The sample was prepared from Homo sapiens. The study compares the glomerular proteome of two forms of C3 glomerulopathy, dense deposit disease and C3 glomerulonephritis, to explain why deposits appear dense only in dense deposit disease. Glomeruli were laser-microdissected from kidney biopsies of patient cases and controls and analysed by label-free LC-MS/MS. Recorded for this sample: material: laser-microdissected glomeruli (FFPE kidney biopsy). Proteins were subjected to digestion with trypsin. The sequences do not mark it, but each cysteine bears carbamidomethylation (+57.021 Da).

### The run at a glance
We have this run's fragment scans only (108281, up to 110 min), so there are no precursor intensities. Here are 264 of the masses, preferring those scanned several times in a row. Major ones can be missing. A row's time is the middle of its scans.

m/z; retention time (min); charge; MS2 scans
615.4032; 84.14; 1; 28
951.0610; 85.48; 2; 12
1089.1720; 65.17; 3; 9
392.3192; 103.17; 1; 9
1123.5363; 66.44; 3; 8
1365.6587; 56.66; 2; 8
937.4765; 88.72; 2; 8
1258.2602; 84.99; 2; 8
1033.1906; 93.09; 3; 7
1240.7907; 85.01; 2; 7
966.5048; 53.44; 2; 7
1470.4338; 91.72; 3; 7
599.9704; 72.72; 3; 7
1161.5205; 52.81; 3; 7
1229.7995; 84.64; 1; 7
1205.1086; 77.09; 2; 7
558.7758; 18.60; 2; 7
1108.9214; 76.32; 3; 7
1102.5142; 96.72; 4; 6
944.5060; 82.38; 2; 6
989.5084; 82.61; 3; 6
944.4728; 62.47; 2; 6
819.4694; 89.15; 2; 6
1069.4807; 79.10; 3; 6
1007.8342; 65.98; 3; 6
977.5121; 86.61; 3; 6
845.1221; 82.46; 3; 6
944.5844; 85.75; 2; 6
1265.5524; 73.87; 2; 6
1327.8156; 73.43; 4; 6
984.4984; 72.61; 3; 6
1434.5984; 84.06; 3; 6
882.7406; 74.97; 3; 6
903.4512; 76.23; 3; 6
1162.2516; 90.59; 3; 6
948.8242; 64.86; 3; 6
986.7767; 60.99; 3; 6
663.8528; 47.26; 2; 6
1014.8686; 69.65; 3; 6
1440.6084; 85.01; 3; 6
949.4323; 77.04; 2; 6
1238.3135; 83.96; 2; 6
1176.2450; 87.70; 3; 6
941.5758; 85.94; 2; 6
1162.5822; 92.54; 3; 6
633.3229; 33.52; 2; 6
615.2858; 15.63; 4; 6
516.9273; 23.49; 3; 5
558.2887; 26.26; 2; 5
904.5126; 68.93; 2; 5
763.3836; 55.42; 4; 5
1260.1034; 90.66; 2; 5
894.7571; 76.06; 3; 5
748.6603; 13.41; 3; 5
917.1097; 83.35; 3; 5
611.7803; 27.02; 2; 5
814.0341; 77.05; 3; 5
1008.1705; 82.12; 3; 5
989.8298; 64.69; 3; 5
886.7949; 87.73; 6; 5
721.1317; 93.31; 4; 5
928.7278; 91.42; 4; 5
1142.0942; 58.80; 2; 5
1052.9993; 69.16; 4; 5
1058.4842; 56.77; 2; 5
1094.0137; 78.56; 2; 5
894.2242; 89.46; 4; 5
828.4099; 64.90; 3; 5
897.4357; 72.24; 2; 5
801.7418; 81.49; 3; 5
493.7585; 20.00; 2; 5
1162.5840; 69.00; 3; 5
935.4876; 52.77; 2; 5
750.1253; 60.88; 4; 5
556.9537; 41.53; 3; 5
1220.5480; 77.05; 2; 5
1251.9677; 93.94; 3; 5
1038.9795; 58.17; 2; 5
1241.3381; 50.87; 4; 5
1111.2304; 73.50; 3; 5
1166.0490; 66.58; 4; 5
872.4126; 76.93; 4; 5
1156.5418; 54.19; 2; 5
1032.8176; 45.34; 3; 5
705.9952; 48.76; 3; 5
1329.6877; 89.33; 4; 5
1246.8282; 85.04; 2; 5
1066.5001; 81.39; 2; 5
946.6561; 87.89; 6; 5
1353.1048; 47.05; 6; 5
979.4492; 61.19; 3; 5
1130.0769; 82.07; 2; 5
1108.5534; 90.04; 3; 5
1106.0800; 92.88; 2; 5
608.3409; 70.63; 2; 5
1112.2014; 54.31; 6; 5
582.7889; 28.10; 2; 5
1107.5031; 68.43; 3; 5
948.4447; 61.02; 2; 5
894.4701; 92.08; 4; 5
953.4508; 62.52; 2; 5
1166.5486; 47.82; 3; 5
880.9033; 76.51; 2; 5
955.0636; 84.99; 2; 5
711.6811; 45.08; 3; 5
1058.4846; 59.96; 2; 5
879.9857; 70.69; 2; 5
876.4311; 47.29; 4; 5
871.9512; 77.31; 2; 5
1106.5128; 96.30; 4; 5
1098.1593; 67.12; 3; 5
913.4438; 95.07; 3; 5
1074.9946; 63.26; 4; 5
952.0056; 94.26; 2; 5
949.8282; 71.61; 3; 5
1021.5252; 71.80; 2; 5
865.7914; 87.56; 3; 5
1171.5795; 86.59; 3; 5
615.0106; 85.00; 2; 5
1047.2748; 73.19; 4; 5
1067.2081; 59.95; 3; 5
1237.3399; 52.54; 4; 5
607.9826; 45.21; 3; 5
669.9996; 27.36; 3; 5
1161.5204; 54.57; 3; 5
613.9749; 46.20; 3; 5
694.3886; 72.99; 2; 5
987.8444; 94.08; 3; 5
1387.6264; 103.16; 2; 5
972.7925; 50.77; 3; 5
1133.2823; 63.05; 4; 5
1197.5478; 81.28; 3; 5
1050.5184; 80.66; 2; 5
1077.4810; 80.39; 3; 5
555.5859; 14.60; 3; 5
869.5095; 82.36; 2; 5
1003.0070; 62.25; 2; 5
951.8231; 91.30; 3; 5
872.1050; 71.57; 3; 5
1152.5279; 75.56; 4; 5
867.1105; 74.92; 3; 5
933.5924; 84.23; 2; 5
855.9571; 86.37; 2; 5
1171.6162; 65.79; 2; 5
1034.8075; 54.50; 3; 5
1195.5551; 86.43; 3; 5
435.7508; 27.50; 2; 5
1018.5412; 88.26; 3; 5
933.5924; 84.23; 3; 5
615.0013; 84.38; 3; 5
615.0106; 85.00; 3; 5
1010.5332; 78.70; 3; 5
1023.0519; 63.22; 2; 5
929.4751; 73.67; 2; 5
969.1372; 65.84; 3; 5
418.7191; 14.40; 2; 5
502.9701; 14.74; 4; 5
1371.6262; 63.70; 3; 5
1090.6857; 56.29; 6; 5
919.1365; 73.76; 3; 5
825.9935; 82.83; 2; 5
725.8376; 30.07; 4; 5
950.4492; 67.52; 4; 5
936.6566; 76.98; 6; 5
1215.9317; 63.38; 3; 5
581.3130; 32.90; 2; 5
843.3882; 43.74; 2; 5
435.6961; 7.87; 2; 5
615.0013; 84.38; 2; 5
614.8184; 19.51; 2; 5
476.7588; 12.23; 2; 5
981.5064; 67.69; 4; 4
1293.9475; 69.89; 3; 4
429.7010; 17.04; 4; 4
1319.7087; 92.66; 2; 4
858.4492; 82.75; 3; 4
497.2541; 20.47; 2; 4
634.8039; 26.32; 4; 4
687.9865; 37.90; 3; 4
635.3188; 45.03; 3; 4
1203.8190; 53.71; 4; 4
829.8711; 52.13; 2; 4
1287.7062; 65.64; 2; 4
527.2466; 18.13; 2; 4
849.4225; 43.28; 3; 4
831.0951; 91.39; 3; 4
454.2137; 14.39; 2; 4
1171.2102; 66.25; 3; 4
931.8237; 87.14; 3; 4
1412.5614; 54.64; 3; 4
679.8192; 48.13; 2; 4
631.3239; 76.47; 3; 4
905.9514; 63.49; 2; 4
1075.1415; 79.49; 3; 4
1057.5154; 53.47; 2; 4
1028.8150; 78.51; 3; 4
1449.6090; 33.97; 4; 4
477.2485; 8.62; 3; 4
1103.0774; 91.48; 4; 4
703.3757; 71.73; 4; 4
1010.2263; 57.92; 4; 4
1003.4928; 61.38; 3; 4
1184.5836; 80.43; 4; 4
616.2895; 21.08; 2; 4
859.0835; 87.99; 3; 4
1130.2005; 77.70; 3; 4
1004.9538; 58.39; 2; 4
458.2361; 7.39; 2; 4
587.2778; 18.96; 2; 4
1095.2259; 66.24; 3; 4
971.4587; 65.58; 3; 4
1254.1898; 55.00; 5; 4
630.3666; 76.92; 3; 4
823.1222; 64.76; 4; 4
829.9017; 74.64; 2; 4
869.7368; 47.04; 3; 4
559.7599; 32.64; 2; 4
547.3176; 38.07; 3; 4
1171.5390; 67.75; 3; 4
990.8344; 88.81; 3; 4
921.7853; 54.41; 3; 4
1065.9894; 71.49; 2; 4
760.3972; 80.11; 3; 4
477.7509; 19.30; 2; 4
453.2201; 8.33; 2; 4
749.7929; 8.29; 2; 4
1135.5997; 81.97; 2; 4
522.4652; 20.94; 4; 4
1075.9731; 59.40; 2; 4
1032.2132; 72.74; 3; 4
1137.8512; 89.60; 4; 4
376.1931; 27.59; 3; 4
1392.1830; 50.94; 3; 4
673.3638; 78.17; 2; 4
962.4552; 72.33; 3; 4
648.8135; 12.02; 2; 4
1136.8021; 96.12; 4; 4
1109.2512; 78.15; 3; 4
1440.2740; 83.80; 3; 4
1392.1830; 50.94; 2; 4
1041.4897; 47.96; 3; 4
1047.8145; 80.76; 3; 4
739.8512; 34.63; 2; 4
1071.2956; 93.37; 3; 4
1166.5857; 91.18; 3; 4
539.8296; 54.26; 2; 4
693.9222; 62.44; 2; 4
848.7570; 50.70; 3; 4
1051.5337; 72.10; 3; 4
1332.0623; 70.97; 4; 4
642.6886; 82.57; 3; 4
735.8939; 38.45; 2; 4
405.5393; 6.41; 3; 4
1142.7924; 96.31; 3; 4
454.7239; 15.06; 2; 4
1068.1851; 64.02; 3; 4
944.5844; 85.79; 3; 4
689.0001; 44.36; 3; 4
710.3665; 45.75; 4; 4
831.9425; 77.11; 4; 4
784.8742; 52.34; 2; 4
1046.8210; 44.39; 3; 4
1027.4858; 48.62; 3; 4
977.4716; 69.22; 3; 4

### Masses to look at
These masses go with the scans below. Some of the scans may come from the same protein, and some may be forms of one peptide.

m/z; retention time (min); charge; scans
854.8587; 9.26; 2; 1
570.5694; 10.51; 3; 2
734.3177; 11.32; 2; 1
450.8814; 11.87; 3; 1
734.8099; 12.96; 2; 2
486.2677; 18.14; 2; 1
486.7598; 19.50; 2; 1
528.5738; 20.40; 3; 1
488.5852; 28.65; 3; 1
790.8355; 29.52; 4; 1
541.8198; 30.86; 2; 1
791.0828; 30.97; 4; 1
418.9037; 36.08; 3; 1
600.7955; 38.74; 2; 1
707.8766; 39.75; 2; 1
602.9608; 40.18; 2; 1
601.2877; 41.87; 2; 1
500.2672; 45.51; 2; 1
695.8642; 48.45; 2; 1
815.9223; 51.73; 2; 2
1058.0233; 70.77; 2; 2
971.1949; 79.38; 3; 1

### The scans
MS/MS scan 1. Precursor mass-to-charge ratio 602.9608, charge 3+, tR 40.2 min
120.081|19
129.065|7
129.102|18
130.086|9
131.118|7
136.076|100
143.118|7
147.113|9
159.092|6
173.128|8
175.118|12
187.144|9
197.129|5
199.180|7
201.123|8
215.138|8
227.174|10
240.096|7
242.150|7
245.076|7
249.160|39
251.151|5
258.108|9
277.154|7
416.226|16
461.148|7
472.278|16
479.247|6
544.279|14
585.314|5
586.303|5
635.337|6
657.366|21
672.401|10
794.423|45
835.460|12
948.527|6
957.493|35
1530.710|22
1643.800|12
Likeliest peptide: YLDEDTIYHLQPSGR
Assignment confidence: confident
Protein: S-adenosylmethionine synthase isoform type-2 (MAT2A, P31153)
Ion assignments: 136.076 = imm. Y, 175.118 = y1, 187.144 = int(TI-CO), 197.129 = int(TI-H2O), 215.138 = int(TI), 242.150 = int(LQ), 245.076 = int(DE), 249.160 = a2, 251.151 = int(HL), 277.154 = b2, 416.226 = y4, 461.148 = int(DEDT), 479.247 = y8++, 544.279 = y5, 657.366 = y6, 794.423 = y7, 957.493 = y8, 1530.710 = y13, 1643.800 = y14

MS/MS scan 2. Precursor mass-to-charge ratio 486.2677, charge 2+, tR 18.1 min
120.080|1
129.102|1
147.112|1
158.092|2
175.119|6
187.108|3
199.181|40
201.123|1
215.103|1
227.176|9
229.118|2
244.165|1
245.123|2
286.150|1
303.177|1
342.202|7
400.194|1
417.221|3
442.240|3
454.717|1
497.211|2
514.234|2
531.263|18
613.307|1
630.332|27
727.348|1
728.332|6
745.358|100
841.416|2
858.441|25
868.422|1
Likeliest peptide: LLDVNNQR
Assignment confidence: confident
Protein: Agrin (AGRN, O00468)
Ion assignments: 158.092 = y1-NH3, 175.119 = y1, 187.108 = int(DV-CO), 199.181 = a2, 201.123 = int(LD-CO), 215.103 = int(DV), 227.176 = b2, 229.118 = int(LD), 286.150 = y2-NH3, 303.177 = y2, 342.202 = b3, 400.194 = y3-NH3, 417.221 = y3, 514.234 = y4-NH3, 531.263 = y4, 613.307 = y5-NH3, 630.332 = y5, 727.348 = y6-H2O, 728.332 = y6-NH3, 745.358 = y6, 841.416 = y7-NH3, 858.441 = y7

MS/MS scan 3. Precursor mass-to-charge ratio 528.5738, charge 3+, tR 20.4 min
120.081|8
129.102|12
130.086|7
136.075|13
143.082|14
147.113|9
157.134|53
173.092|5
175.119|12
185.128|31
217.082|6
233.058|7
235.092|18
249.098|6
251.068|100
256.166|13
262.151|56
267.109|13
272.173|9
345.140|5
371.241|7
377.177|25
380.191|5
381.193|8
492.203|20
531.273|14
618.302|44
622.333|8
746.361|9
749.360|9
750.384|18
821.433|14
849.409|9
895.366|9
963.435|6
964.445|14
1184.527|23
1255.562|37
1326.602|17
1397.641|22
Likeliest peptide: ASGHPCLN(deam)GASCVPR
Assignment confidence: leaning
Protein: Agrin (AGRN, O00468), if the peptide is right
Ion assignments: 175.119 = y1, 272.173 = y2, 371.241 = y3, 531.273 = y4, 618.302 = y5, 746.361 = y7, 895.366 = b9

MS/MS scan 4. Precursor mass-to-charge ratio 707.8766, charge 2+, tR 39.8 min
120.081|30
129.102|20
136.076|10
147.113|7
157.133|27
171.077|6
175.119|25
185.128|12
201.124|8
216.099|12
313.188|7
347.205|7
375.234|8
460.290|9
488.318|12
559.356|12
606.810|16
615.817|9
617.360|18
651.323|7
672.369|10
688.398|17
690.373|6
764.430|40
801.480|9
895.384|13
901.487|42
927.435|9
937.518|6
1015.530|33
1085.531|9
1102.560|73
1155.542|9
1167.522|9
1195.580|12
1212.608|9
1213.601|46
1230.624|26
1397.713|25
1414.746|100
Likeliest peptide: ALQSNHFELSLR
Assignment confidence: confident
Protein: Agrin (AGRN, O00468)
Ion assignments: 120.081 = imm. F, 157.133 = a2, 175.119 = y1, 185.128 = b2, 201.124 = int(LS), 216.099 = int(QS), 313.188 = b3, 375.234 = y3, 488.318 = y4, 606.810 = y10-H2O++, 615.817 = y10++, 617.360 = y5, 651.323 = b6, 764.430 = y6, 901.487 = y7, 927.435 = b8, 1015.530 = y8, 1085.531 = y9-NH3, 1102.560 = y9, 1212.608 = y10-H2O, 1213.601 = y10-NH3, 1230.624 = y10, 1414.746 = precursor

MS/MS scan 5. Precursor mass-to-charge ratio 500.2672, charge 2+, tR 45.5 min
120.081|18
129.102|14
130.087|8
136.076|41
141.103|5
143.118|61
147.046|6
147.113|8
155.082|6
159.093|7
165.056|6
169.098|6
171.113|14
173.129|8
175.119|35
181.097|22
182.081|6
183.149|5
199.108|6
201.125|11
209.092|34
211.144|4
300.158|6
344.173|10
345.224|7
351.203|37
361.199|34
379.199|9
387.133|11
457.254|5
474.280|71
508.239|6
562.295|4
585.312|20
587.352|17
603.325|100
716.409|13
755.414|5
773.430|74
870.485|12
Likeliest peptide: EPGLQ(deam)IWR
Assignment confidence: confident
Protein: Gelsolin (GSN, P06396)
Ion assignments: 143.118 = int(GL-CO), 155.082 = int(PG), 159.093 = imm. W, 171.113 = int(GL), 175.119 = y1, 199.108 = a2, 209.092 = b2-H2O, 300.158 = int(GLQ(deam)), 344.173 = y2-NH3, 361.199 = y2, 379.199 = b4-H2O, 457.254 = y3-NH3, 474.280 = y3, 508.239 = b5-H2O, 585.312 = y4-H2O, 603.325 = y4, 716.409 = y5, 773.430 = y6, 870.485 = y7

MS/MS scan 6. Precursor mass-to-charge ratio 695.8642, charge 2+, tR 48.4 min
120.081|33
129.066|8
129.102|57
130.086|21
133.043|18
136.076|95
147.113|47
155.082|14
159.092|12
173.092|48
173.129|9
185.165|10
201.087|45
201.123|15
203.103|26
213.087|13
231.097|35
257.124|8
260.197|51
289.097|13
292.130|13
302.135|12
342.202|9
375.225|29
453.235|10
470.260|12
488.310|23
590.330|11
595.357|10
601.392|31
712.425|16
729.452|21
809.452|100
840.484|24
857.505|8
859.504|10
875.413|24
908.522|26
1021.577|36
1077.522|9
Likeliest peptide: TEATQ(deam)GLVLWSGK
Assignment confidence: leaning
Protein: Agrin (AGRN, O00468), if the peptide is right
Ion assignments: 129.102 = y1-H2O, 130.086 = y1-NH3, 147.113 = y1, 159.092 = imm. W, 203.103 = a2, 213.087 = b2-H2O, 231.097 = b2, 302.135 = b3, 590.330 = y5, 859.504 = y8

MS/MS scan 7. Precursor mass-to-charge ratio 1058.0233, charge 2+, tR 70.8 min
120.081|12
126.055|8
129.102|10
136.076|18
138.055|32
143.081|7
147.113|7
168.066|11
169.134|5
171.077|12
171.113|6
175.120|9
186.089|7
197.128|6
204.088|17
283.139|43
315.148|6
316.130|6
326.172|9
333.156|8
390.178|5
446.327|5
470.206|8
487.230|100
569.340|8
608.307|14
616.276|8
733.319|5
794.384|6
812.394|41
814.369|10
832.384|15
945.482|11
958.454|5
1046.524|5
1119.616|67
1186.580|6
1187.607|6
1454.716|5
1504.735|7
Likeliest peptide: FDTGSGPAVLTSAVPVEPGQW
Assignment confidence: fairly confident
Protein: Agrin (AGRN, O00468)
Ion assignments: 120.081 = imm. F, 169.134 = int(VP-CO), 171.113 = int(AV), 186.089 = int(GQ), 197.128 = int(VP), 283.139 = int(PGQ), 315.148 = y2-H2O, 316.130 = y2-NH3, 326.172 = int(PVE), 333.156 = y2, 390.178 = y3, 470.206 = y4-NH3, 487.230 = y4, 608.307 = int(PVEPGQ), 616.276 = y5, 733.319 = b8, 794.384 = y7-H2O, 812.394 = y7, 814.369 = b9-H2O, 832.384 = b9, 945.482 = b10, 1046.524 = b11, 1186.580 = b13-H2O

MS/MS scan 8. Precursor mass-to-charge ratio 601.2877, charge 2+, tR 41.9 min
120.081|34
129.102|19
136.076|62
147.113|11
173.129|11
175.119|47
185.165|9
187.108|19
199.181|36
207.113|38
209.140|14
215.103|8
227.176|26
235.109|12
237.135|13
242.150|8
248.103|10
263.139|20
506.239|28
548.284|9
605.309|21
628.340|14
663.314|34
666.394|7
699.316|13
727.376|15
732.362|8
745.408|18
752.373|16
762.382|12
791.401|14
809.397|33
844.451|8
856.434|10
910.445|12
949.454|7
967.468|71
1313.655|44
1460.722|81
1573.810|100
Likeliest peptide: none found

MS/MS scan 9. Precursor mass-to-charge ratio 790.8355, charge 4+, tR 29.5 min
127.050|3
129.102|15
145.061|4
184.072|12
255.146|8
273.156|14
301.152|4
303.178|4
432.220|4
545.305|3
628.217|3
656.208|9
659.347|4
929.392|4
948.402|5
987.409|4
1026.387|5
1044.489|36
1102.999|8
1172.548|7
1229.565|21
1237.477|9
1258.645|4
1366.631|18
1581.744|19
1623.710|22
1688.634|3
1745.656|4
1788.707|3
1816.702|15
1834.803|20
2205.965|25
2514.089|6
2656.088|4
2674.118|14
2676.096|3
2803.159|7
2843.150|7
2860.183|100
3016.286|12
Likeliest peptide: GSGVGECGDHPCLPNPCHGGAPCQNLEAGR
Assignment confidence: confident
Protein: Agrin (AGRN, O00468)
Ion assignments: 127.050 = b2-H2O, 145.061 = b2, 184.072 = b3-H2O, 273.156 = y5++, 301.152 = b4, 303.178 = y3, 432.220 = y4, 545.305 = y5, 659.347 = y6, 1044.489 = y9, 1102.999 = y20++, 1172.548 = y11, 1229.565 = y12, 1366.631 = y13, 1623.710 = y15, 1834.803 = y17, 2514.089 = y23, 2656.088 = y24-H2O, 2674.118 = y24, 2803.159 = y25, 2843.150 = y26-NH3, 2860.183 = y26, 3016.286 = y28

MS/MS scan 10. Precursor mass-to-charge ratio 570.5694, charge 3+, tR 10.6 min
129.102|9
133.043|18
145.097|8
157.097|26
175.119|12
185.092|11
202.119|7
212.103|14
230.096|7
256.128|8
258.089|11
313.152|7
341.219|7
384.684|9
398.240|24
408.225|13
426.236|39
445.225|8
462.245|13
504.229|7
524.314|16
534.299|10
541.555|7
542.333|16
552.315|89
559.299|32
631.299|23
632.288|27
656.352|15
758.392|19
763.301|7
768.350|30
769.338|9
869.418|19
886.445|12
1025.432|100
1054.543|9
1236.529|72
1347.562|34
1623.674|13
Likeliest peptide: SPCQ(deam)PNPCHGAAPCR
Assignment confidence: leaning
Protein: Agrin (AGRN, O00468), if the peptide is right
Ion assignments: 133.043 = imm. C(cam), 157.097 = a2, 175.119 = y1, 185.092 = b2, 384.684 = y7++, 541.555 = y14+++, 631.299 = y6, 763.301 = y13++, 768.350 = y7, 1025.432 = y9, 1236.529 = y11

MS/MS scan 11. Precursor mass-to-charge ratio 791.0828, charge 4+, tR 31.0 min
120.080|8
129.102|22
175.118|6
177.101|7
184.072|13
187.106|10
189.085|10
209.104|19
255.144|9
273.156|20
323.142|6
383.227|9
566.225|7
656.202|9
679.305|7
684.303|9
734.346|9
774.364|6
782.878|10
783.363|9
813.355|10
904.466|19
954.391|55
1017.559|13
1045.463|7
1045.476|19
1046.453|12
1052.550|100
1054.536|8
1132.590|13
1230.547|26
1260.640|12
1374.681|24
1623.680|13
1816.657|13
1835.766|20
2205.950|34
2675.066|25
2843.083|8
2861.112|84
Likeliest peptide: GSGVGECGDHPCLPNPCHGGAPCQN(deam)LEAGR
Assignment confidence: tentative
Other contenders: GSGVGECGDHPCLPNPCHGGAPCQ(deam)NLEAGR, doubtful
The doubt is over which residue is modified.
Protein: Agrin (AGRN, O00468)
Ion assignments (first sequence): 175.118 = y1, 184.072 = b3-H2O, 273.156 = y5++, 323.142 = int(HGGA), 684.303 = y13++, 954.391 = y26+++, 1045.476 = y9, 1046.453 = y19-NH3++, 1230.547 = y12, 1835.766 = y17, 2205.950 = y20, 2675.066 = y24, 2861.112 = y26

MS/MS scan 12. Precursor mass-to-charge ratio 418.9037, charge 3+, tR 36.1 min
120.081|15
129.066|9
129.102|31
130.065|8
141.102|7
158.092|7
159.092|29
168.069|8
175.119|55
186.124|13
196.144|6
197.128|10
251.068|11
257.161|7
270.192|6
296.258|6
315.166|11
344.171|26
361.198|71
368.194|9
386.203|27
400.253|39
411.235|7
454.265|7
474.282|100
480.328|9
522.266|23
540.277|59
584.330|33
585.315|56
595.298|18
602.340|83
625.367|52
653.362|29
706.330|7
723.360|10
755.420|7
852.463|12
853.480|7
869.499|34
Relative to scan 5, the neutral mass is about 255.17 Da heavier. The peaks in common include that scan's y1, y2 and y3.
Likeliest peptide: AGKEPGLQIWR
Assignment confidence: confident
Protein: Gelsolin (GSN, P06396)
Ion assignments: 120.081 = b3-H2O++, 129.066 = b2, 158.092 = y1-NH3, 159.092 = imm. W, 175.119 = y1, 186.124 = int(GK), 257.161 = b3, 315.166 = int(GKE), 344.171 = y2-NH3, 361.198 = y2, 368.194 = b4-H2O, 386.203 = b4, 474.282 = y3, 522.266 = b6-H2O, 540.277 = b6, 584.330 = y4-H2O, 585.315 = y4-NH3, 602.340 = y4, 625.367 = a7, 653.362 = b7, 755.420 = y6-NH3, 869.499 = y7

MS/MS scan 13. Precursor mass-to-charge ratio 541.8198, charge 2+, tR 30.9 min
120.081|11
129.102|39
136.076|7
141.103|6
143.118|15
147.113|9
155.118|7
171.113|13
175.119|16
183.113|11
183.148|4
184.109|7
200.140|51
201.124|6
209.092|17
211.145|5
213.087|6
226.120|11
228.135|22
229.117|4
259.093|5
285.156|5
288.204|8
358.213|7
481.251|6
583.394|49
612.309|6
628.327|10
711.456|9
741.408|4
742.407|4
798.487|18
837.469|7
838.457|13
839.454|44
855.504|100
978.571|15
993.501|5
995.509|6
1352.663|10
Likeliest peptide: NLGSQPVVLR
Assignment confidence: confident
Protein: Agrin (AGRN, O00468)
Ion assignments: 143.118 = int(LG-CO), 171.113 = int(LG), 175.119 = y1, 200.140 = a2, 226.120 = int(QP), 228.135 = b2, 285.156 = b3, 288.204 = y2, 583.394 = y5, 711.456 = y6, 798.487 = y7, 855.504 = y8

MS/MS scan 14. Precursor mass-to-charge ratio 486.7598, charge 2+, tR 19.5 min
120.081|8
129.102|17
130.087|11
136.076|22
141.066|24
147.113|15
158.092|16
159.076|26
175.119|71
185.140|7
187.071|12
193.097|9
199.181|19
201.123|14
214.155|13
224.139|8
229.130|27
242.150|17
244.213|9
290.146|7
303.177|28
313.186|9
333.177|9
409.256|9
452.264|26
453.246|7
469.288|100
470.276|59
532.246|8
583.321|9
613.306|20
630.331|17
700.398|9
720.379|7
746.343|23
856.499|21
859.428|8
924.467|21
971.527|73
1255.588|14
Against scan 2, the neutral mass is about 0.98 Da heavier. The peaks in common include that scan's y1 and y2. Moved by the same mass: that scan's y4 to 532.246, y6 to 746.343, y7 to 859.428.
Likeliest peptide: LLDVNN(deam)QR
Assignment confidence: leaning
Other contenders: LLDVN(deam)NQR, doubtful; ILNDVQDR, doubtful
Protein: Agrin (AGRN, O00468)
Ion assignments (first sequence): 158.092 = y1-NH3, 175.119 = y1, 199.181 = a2, 303.177 = y2, 532.246 = y4, 746.343 = y6, 859.428 = y7

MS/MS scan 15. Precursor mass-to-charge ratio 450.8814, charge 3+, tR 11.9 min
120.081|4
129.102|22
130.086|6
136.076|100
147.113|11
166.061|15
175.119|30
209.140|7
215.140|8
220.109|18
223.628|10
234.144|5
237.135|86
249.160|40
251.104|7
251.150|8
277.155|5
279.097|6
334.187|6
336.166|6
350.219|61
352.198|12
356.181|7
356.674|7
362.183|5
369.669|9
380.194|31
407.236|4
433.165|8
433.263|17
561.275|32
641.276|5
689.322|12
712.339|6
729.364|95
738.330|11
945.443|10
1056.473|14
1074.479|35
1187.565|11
Likeliest peptide: YIETDPAN(deam)RDR
Assignment confidence: leaning
Other contenders: YIETDPANR(cit)DR, doubtful
The doubt is over which residue is modified.
Protein: Gelsolin (GSN, P06396)
Ion assignments (first sequence): 136.076 = imm. Y, 175.119 = y1, 223.628 = y3++, 249.160 = a2, 277.155 = b2, 356.181 = y6-H2O++, 356.674 = y6-NH3++, 561.275 = y4, 712.339 = y6-NH3, 729.364 = y6, 945.443 = y8, 1056.473 = y9-H2O, 1074.479 = y9, 1187.565 = y10

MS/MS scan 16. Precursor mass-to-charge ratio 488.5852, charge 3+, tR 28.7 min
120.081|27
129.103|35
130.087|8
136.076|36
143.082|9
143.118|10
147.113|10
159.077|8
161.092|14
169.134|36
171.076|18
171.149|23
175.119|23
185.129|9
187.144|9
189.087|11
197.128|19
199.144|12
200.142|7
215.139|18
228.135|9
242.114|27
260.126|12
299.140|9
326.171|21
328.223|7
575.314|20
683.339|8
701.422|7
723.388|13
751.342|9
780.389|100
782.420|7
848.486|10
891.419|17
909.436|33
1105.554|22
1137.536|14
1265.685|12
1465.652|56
Likeliest peptide: TSAVPVEPGQWHR
Assignment confidence: confident
Protein: Agrin (AGRN, O00468)
Ion assignments: 161.092 = a2, 171.076 = b2-H2O, 175.119 = y1, 189.087 = b2, 242.114 = b3-H2O, 260.126 = b3, 326.171 = int(PVE), 683.339 = y5, 780.389 = y6, 891.419 = y7-H2O, 909.436 = y7, 1105.554 = y9

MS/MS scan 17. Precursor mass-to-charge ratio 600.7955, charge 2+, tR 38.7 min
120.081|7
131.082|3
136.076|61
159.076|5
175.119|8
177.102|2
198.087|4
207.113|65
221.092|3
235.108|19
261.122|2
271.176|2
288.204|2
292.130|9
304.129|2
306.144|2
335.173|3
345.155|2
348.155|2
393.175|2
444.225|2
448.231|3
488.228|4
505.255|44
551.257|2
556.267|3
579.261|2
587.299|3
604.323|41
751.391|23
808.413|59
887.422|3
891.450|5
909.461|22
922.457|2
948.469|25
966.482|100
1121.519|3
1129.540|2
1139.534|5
Likeliest peptide: AYGTGFVGCLR
Assignment confidence: confident
Protein: Agrin (AGRN, O00468)
Ion assignments: 120.081 = imm. F, 131.082 = int(GT-CO), 136.076 = imm. Y, 159.076 = int(GT), 175.119 = y1, 207.113 = a2, 221.092 = int(YG), 235.108 = b2, 271.176 = y2-NH3, 288.204 = y2, 292.130 = b3, 306.144 = int(TGF), 393.175 = b4, 448.231 = y3, 488.228 = y4-NH3, 505.255 = y4, 556.267 = y10-H2O++, 579.261 = b6-H2O, 587.299 = y5-NH3, 604.323 = y5, 751.391 = y6, 808.413 = y7, 891.450 = y8-H2O, 909.461 = y8, 948.469 = y9-H2O, 966.482 = y9, 1129.540 = y10

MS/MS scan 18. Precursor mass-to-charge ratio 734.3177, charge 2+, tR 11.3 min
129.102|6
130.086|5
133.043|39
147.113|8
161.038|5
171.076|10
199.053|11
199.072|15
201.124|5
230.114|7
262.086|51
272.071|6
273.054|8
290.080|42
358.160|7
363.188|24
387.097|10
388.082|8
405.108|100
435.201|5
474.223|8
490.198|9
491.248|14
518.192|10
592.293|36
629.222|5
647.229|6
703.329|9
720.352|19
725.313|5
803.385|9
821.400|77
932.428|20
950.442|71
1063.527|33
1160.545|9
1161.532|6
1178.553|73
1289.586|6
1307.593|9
Likeliest peptide: CEDLETQTQSEK
Assignment confidence: confident
Protein: Podocalyxin (PODXL, O00592)
Ion assignments: 129.102 = y1-H2O, 130.086 = y1-NH3, 133.043 = a1, 147.113 = y1, 230.114 = int(TQ), 262.086 = a2, 272.071 = b2-H2O, 290.080 = b2, 358.160 = int(EDL), 363.188 = y3, 387.097 = b3-H2O, 405.108 = b3, 474.223 = y4-NH3, 490.198 = a4, 491.248 = y4, 518.192 = b4, 592.293 = y5, 629.222 = b5-H2O, 647.229 = b5, 703.329 = y6-NH3, 720.352 = y6, 725.313 = precursor-H2O++, 803.385 = y7-H2O, 821.400 = y7, 932.428 = y8-H2O, 950.442 = y8, 1063.527 = y9, 1160.545 = y10-H2O, 1161.532 = y10-NH3, 1178.553 = y10, 1289.586 = y11-H2O, 1307.593 = y11

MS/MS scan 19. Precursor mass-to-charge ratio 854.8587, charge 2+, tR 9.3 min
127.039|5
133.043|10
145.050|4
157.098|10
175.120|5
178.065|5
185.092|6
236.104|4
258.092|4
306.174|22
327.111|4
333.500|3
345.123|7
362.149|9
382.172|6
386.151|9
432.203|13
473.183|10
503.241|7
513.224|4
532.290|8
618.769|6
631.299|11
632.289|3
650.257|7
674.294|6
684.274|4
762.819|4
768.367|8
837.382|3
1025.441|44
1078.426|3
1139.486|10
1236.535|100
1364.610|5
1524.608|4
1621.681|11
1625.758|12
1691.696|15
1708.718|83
Likeliest peptide: SPCQPNPCHGAAPCR
Assignment confidence: confident
Protein: Agrin (AGRN, O00468)
Ion assignments: 133.043 = imm. C(cam), 157.098 = a2, 175.120 = y1, 185.092 = b2, 258.092 = int(PC), 327.111 = b3-H2O, 345.123 = b3, 386.151 = int(PCQ), 432.203 = y3, 473.183 = b4, 503.241 = y4, 513.224 = y9++, 618.769 = y11++, 631.299 = y6, 674.294 = y12-NH3++, 684.274 = b6, 762.819 = y13++, 768.367 = y7, 1025.441 = y9, 1078.426 = b9, 1139.486 = y10, 1236.535 = y11, 1364.610 = y12, 1524.608 = y13, 1621.681 = y14, 1708.718 = precursor

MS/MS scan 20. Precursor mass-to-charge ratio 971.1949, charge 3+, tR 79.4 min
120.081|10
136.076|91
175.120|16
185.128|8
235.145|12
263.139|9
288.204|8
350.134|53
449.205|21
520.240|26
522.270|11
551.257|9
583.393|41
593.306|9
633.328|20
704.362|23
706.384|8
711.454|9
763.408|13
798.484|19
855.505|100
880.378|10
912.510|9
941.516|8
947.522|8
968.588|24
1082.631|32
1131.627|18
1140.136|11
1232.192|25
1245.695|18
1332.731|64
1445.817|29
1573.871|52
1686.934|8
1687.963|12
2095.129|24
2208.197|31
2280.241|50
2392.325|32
Compared with scan 13, this peptide measures about 1828.94 Da heavier. The peaks in common include scan 13's y1, y2, y5, y6, y7 and y8.
Likeliest peptide: ADYVALAIVDGHLQLSYNLGSQPVVLR
Assignment confidence: confident
Protein: Agrin (AGRN, O00468)
Ion assignments: 136.076 = imm. Y, 175.120 = y1, 185.128 = int(AL), 235.145 = int(YV-CO), 263.139 = int(YV), 288.204 = y2, 350.134 = b3, 449.205 = b4, 520.240 = b5, 583.393 = y5, 633.328 = b6, 704.362 = b7, 711.454 = y6, 798.484 = y7, 855.505 = y8, 912.510 = y16++, 947.522 = y26+++, 968.588 = y9, 1082.631 = y10, 1131.627 = y21-NH3++, 1140.136 = y21++, 1232.192 = y23++, 1245.695 = y11, 1332.731 = y12, 1445.817 = y13, 1573.871 = y14, 2095.129 = y19, 2208.197 = y20, 2392.325 = y22

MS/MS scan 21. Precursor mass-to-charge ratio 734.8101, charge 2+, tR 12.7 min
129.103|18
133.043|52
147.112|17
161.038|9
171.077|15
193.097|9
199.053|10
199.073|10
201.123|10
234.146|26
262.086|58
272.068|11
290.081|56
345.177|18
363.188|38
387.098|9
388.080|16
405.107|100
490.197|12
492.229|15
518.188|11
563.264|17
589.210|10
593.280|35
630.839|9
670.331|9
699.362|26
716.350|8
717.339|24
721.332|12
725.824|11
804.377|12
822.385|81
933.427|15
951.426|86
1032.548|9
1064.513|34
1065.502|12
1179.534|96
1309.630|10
Relative to scan 18, the neutral mass is about 0.98 Da heavier. Recurring here: scan 18's b2, b3, b4, y1 and y3. Shifted by that mass: scan 18's y4 to 492.229, y5 to 593.280, y6 to 721.332, y7 to 822.385, y8 to 951.426.
Likeliest peptide: CEDLETQTQ(deam)SEK
Assignment confidence: confident
Protein: Podocalyxin (PODXL, O00592)
Ion assignments: 129.103 = y1-H2O, 133.043 = a1, 147.112 = y1, 262.086 = a2, 272.068 = b2-H2O, 290.081 = b2, 345.177 = y3-H2O, 363.188 = y3, 387.098 = b3-H2O, 405.107 = b3, 490.197 = a4, 492.229 = y4, 518.188 = b4, 593.280 = y5, 721.332 = y6, 804.377 = y7-H2O, 822.385 = y7, 933.427 = y8-H2O, 951.426 = y8, 1064.513 = y9, 1179.534 = y10

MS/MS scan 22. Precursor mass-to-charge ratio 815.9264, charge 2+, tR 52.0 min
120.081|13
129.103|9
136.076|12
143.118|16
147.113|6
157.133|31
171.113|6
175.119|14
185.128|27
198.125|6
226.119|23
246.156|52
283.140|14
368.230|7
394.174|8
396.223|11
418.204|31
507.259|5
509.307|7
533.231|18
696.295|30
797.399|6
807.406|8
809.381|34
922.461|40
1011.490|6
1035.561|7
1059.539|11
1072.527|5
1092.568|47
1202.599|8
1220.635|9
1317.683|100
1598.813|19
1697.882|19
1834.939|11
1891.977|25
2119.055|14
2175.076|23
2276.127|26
Likeliest peptide: ALEPQGLLLYN(deam)GN(deam)AR
Assignment confidence: confident
Protein: Agrin (AGRN, O00468)
Ion assignments: 136.076 = imm. Y, 143.118 = int(GL-CO), 157.133 = a2, 171.113 = int(GL), 175.119 = y1, 185.128 = b2, 198.125 = int(PQ-CO), 226.119 = int(PQ), 246.156 = y2, 283.140 = int(PQG), 396.223 = int(PQGL), 418.204 = y4, 509.307 = int(PQGLL), 533.231 = y5, 696.295 = y6, 807.406 = precursor-NH3++, 809.381 = y7, 922.461 = y8, 1092.568 = y10, 1220.635 = y11, 1317.683 = y12

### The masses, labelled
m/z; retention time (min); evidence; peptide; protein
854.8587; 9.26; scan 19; SPCQPNPCHGAAPCR; AGRN
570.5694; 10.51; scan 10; SPCQ(deam)PNPCHGAAPCR (uncertain); AGRN, if the peptide is right
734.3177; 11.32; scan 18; CEDLETQTQSEK; PODXL
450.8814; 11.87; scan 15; YIETDPAN(deam)RDR (site uncertain); GSN
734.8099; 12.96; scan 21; CEDLETQTQ(deam)SEK; PODXL
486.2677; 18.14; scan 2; LLDVNNQR; AGRN
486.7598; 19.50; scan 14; LLDVNN(deam)QR (modification uncertain); AGRN
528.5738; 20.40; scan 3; ASGHPCLN(deam)GASCVPR (uncertain); AGRN, if the peptide is right
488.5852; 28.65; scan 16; TSAVPVEPGQWHR; AGRN
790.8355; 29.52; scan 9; GSGVGECGDHPCLPNPCHGGAPCQNLEAGR; AGRN
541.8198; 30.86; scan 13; NLGSQPVVLR; AGRN
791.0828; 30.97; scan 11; GSGVGECGDHPCLPNPCHGGAPCQN(deam)LEAGR (site uncertain); AGRN
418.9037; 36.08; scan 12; AGKEPGLQIWR; GSN
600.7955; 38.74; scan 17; AYGTGFVGCLR; AGRN
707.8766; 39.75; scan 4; ALQSNHFELSLR; AGRN
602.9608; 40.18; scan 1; YLDEDTIYHLQPSGR; MAT2A
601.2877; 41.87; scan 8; unknown; -
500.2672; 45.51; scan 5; EPGLQ(deam)IWR; GSN
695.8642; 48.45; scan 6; TEATQ(deam)GLVLWSGK (uncertain); AGRN, if the peptide is right
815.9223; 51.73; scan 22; ALEPQGLLLYN(deam)GN(deam)AR; AGRN
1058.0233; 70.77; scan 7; FDTGSGPAVLTSAVPVEPGQW; AGRN
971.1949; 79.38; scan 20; ADYVALAIVDGHLQLSYNLGSQPVVLR; AGRN

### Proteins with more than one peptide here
- Scans 2, 4, 7, 9, 11, 13, 14, 16, 17, 19, 20 and 22: 10 peptides of Agrin (AGRN, O00468). These scans cover residues 1402-1416, 1434-1456, 1522-1529, 1542-1571, 1590-1604, 1910-1921, 1939-1965 and 2031-2041 of its 2068 residues. Scans 3, 6 and 10 may belong here too.
- Scans 5, 12 and 15: 3 peptides of Gelsolin (GSN, P06396). These scans cover residues 62-72 and 730-740 of its 782 residues.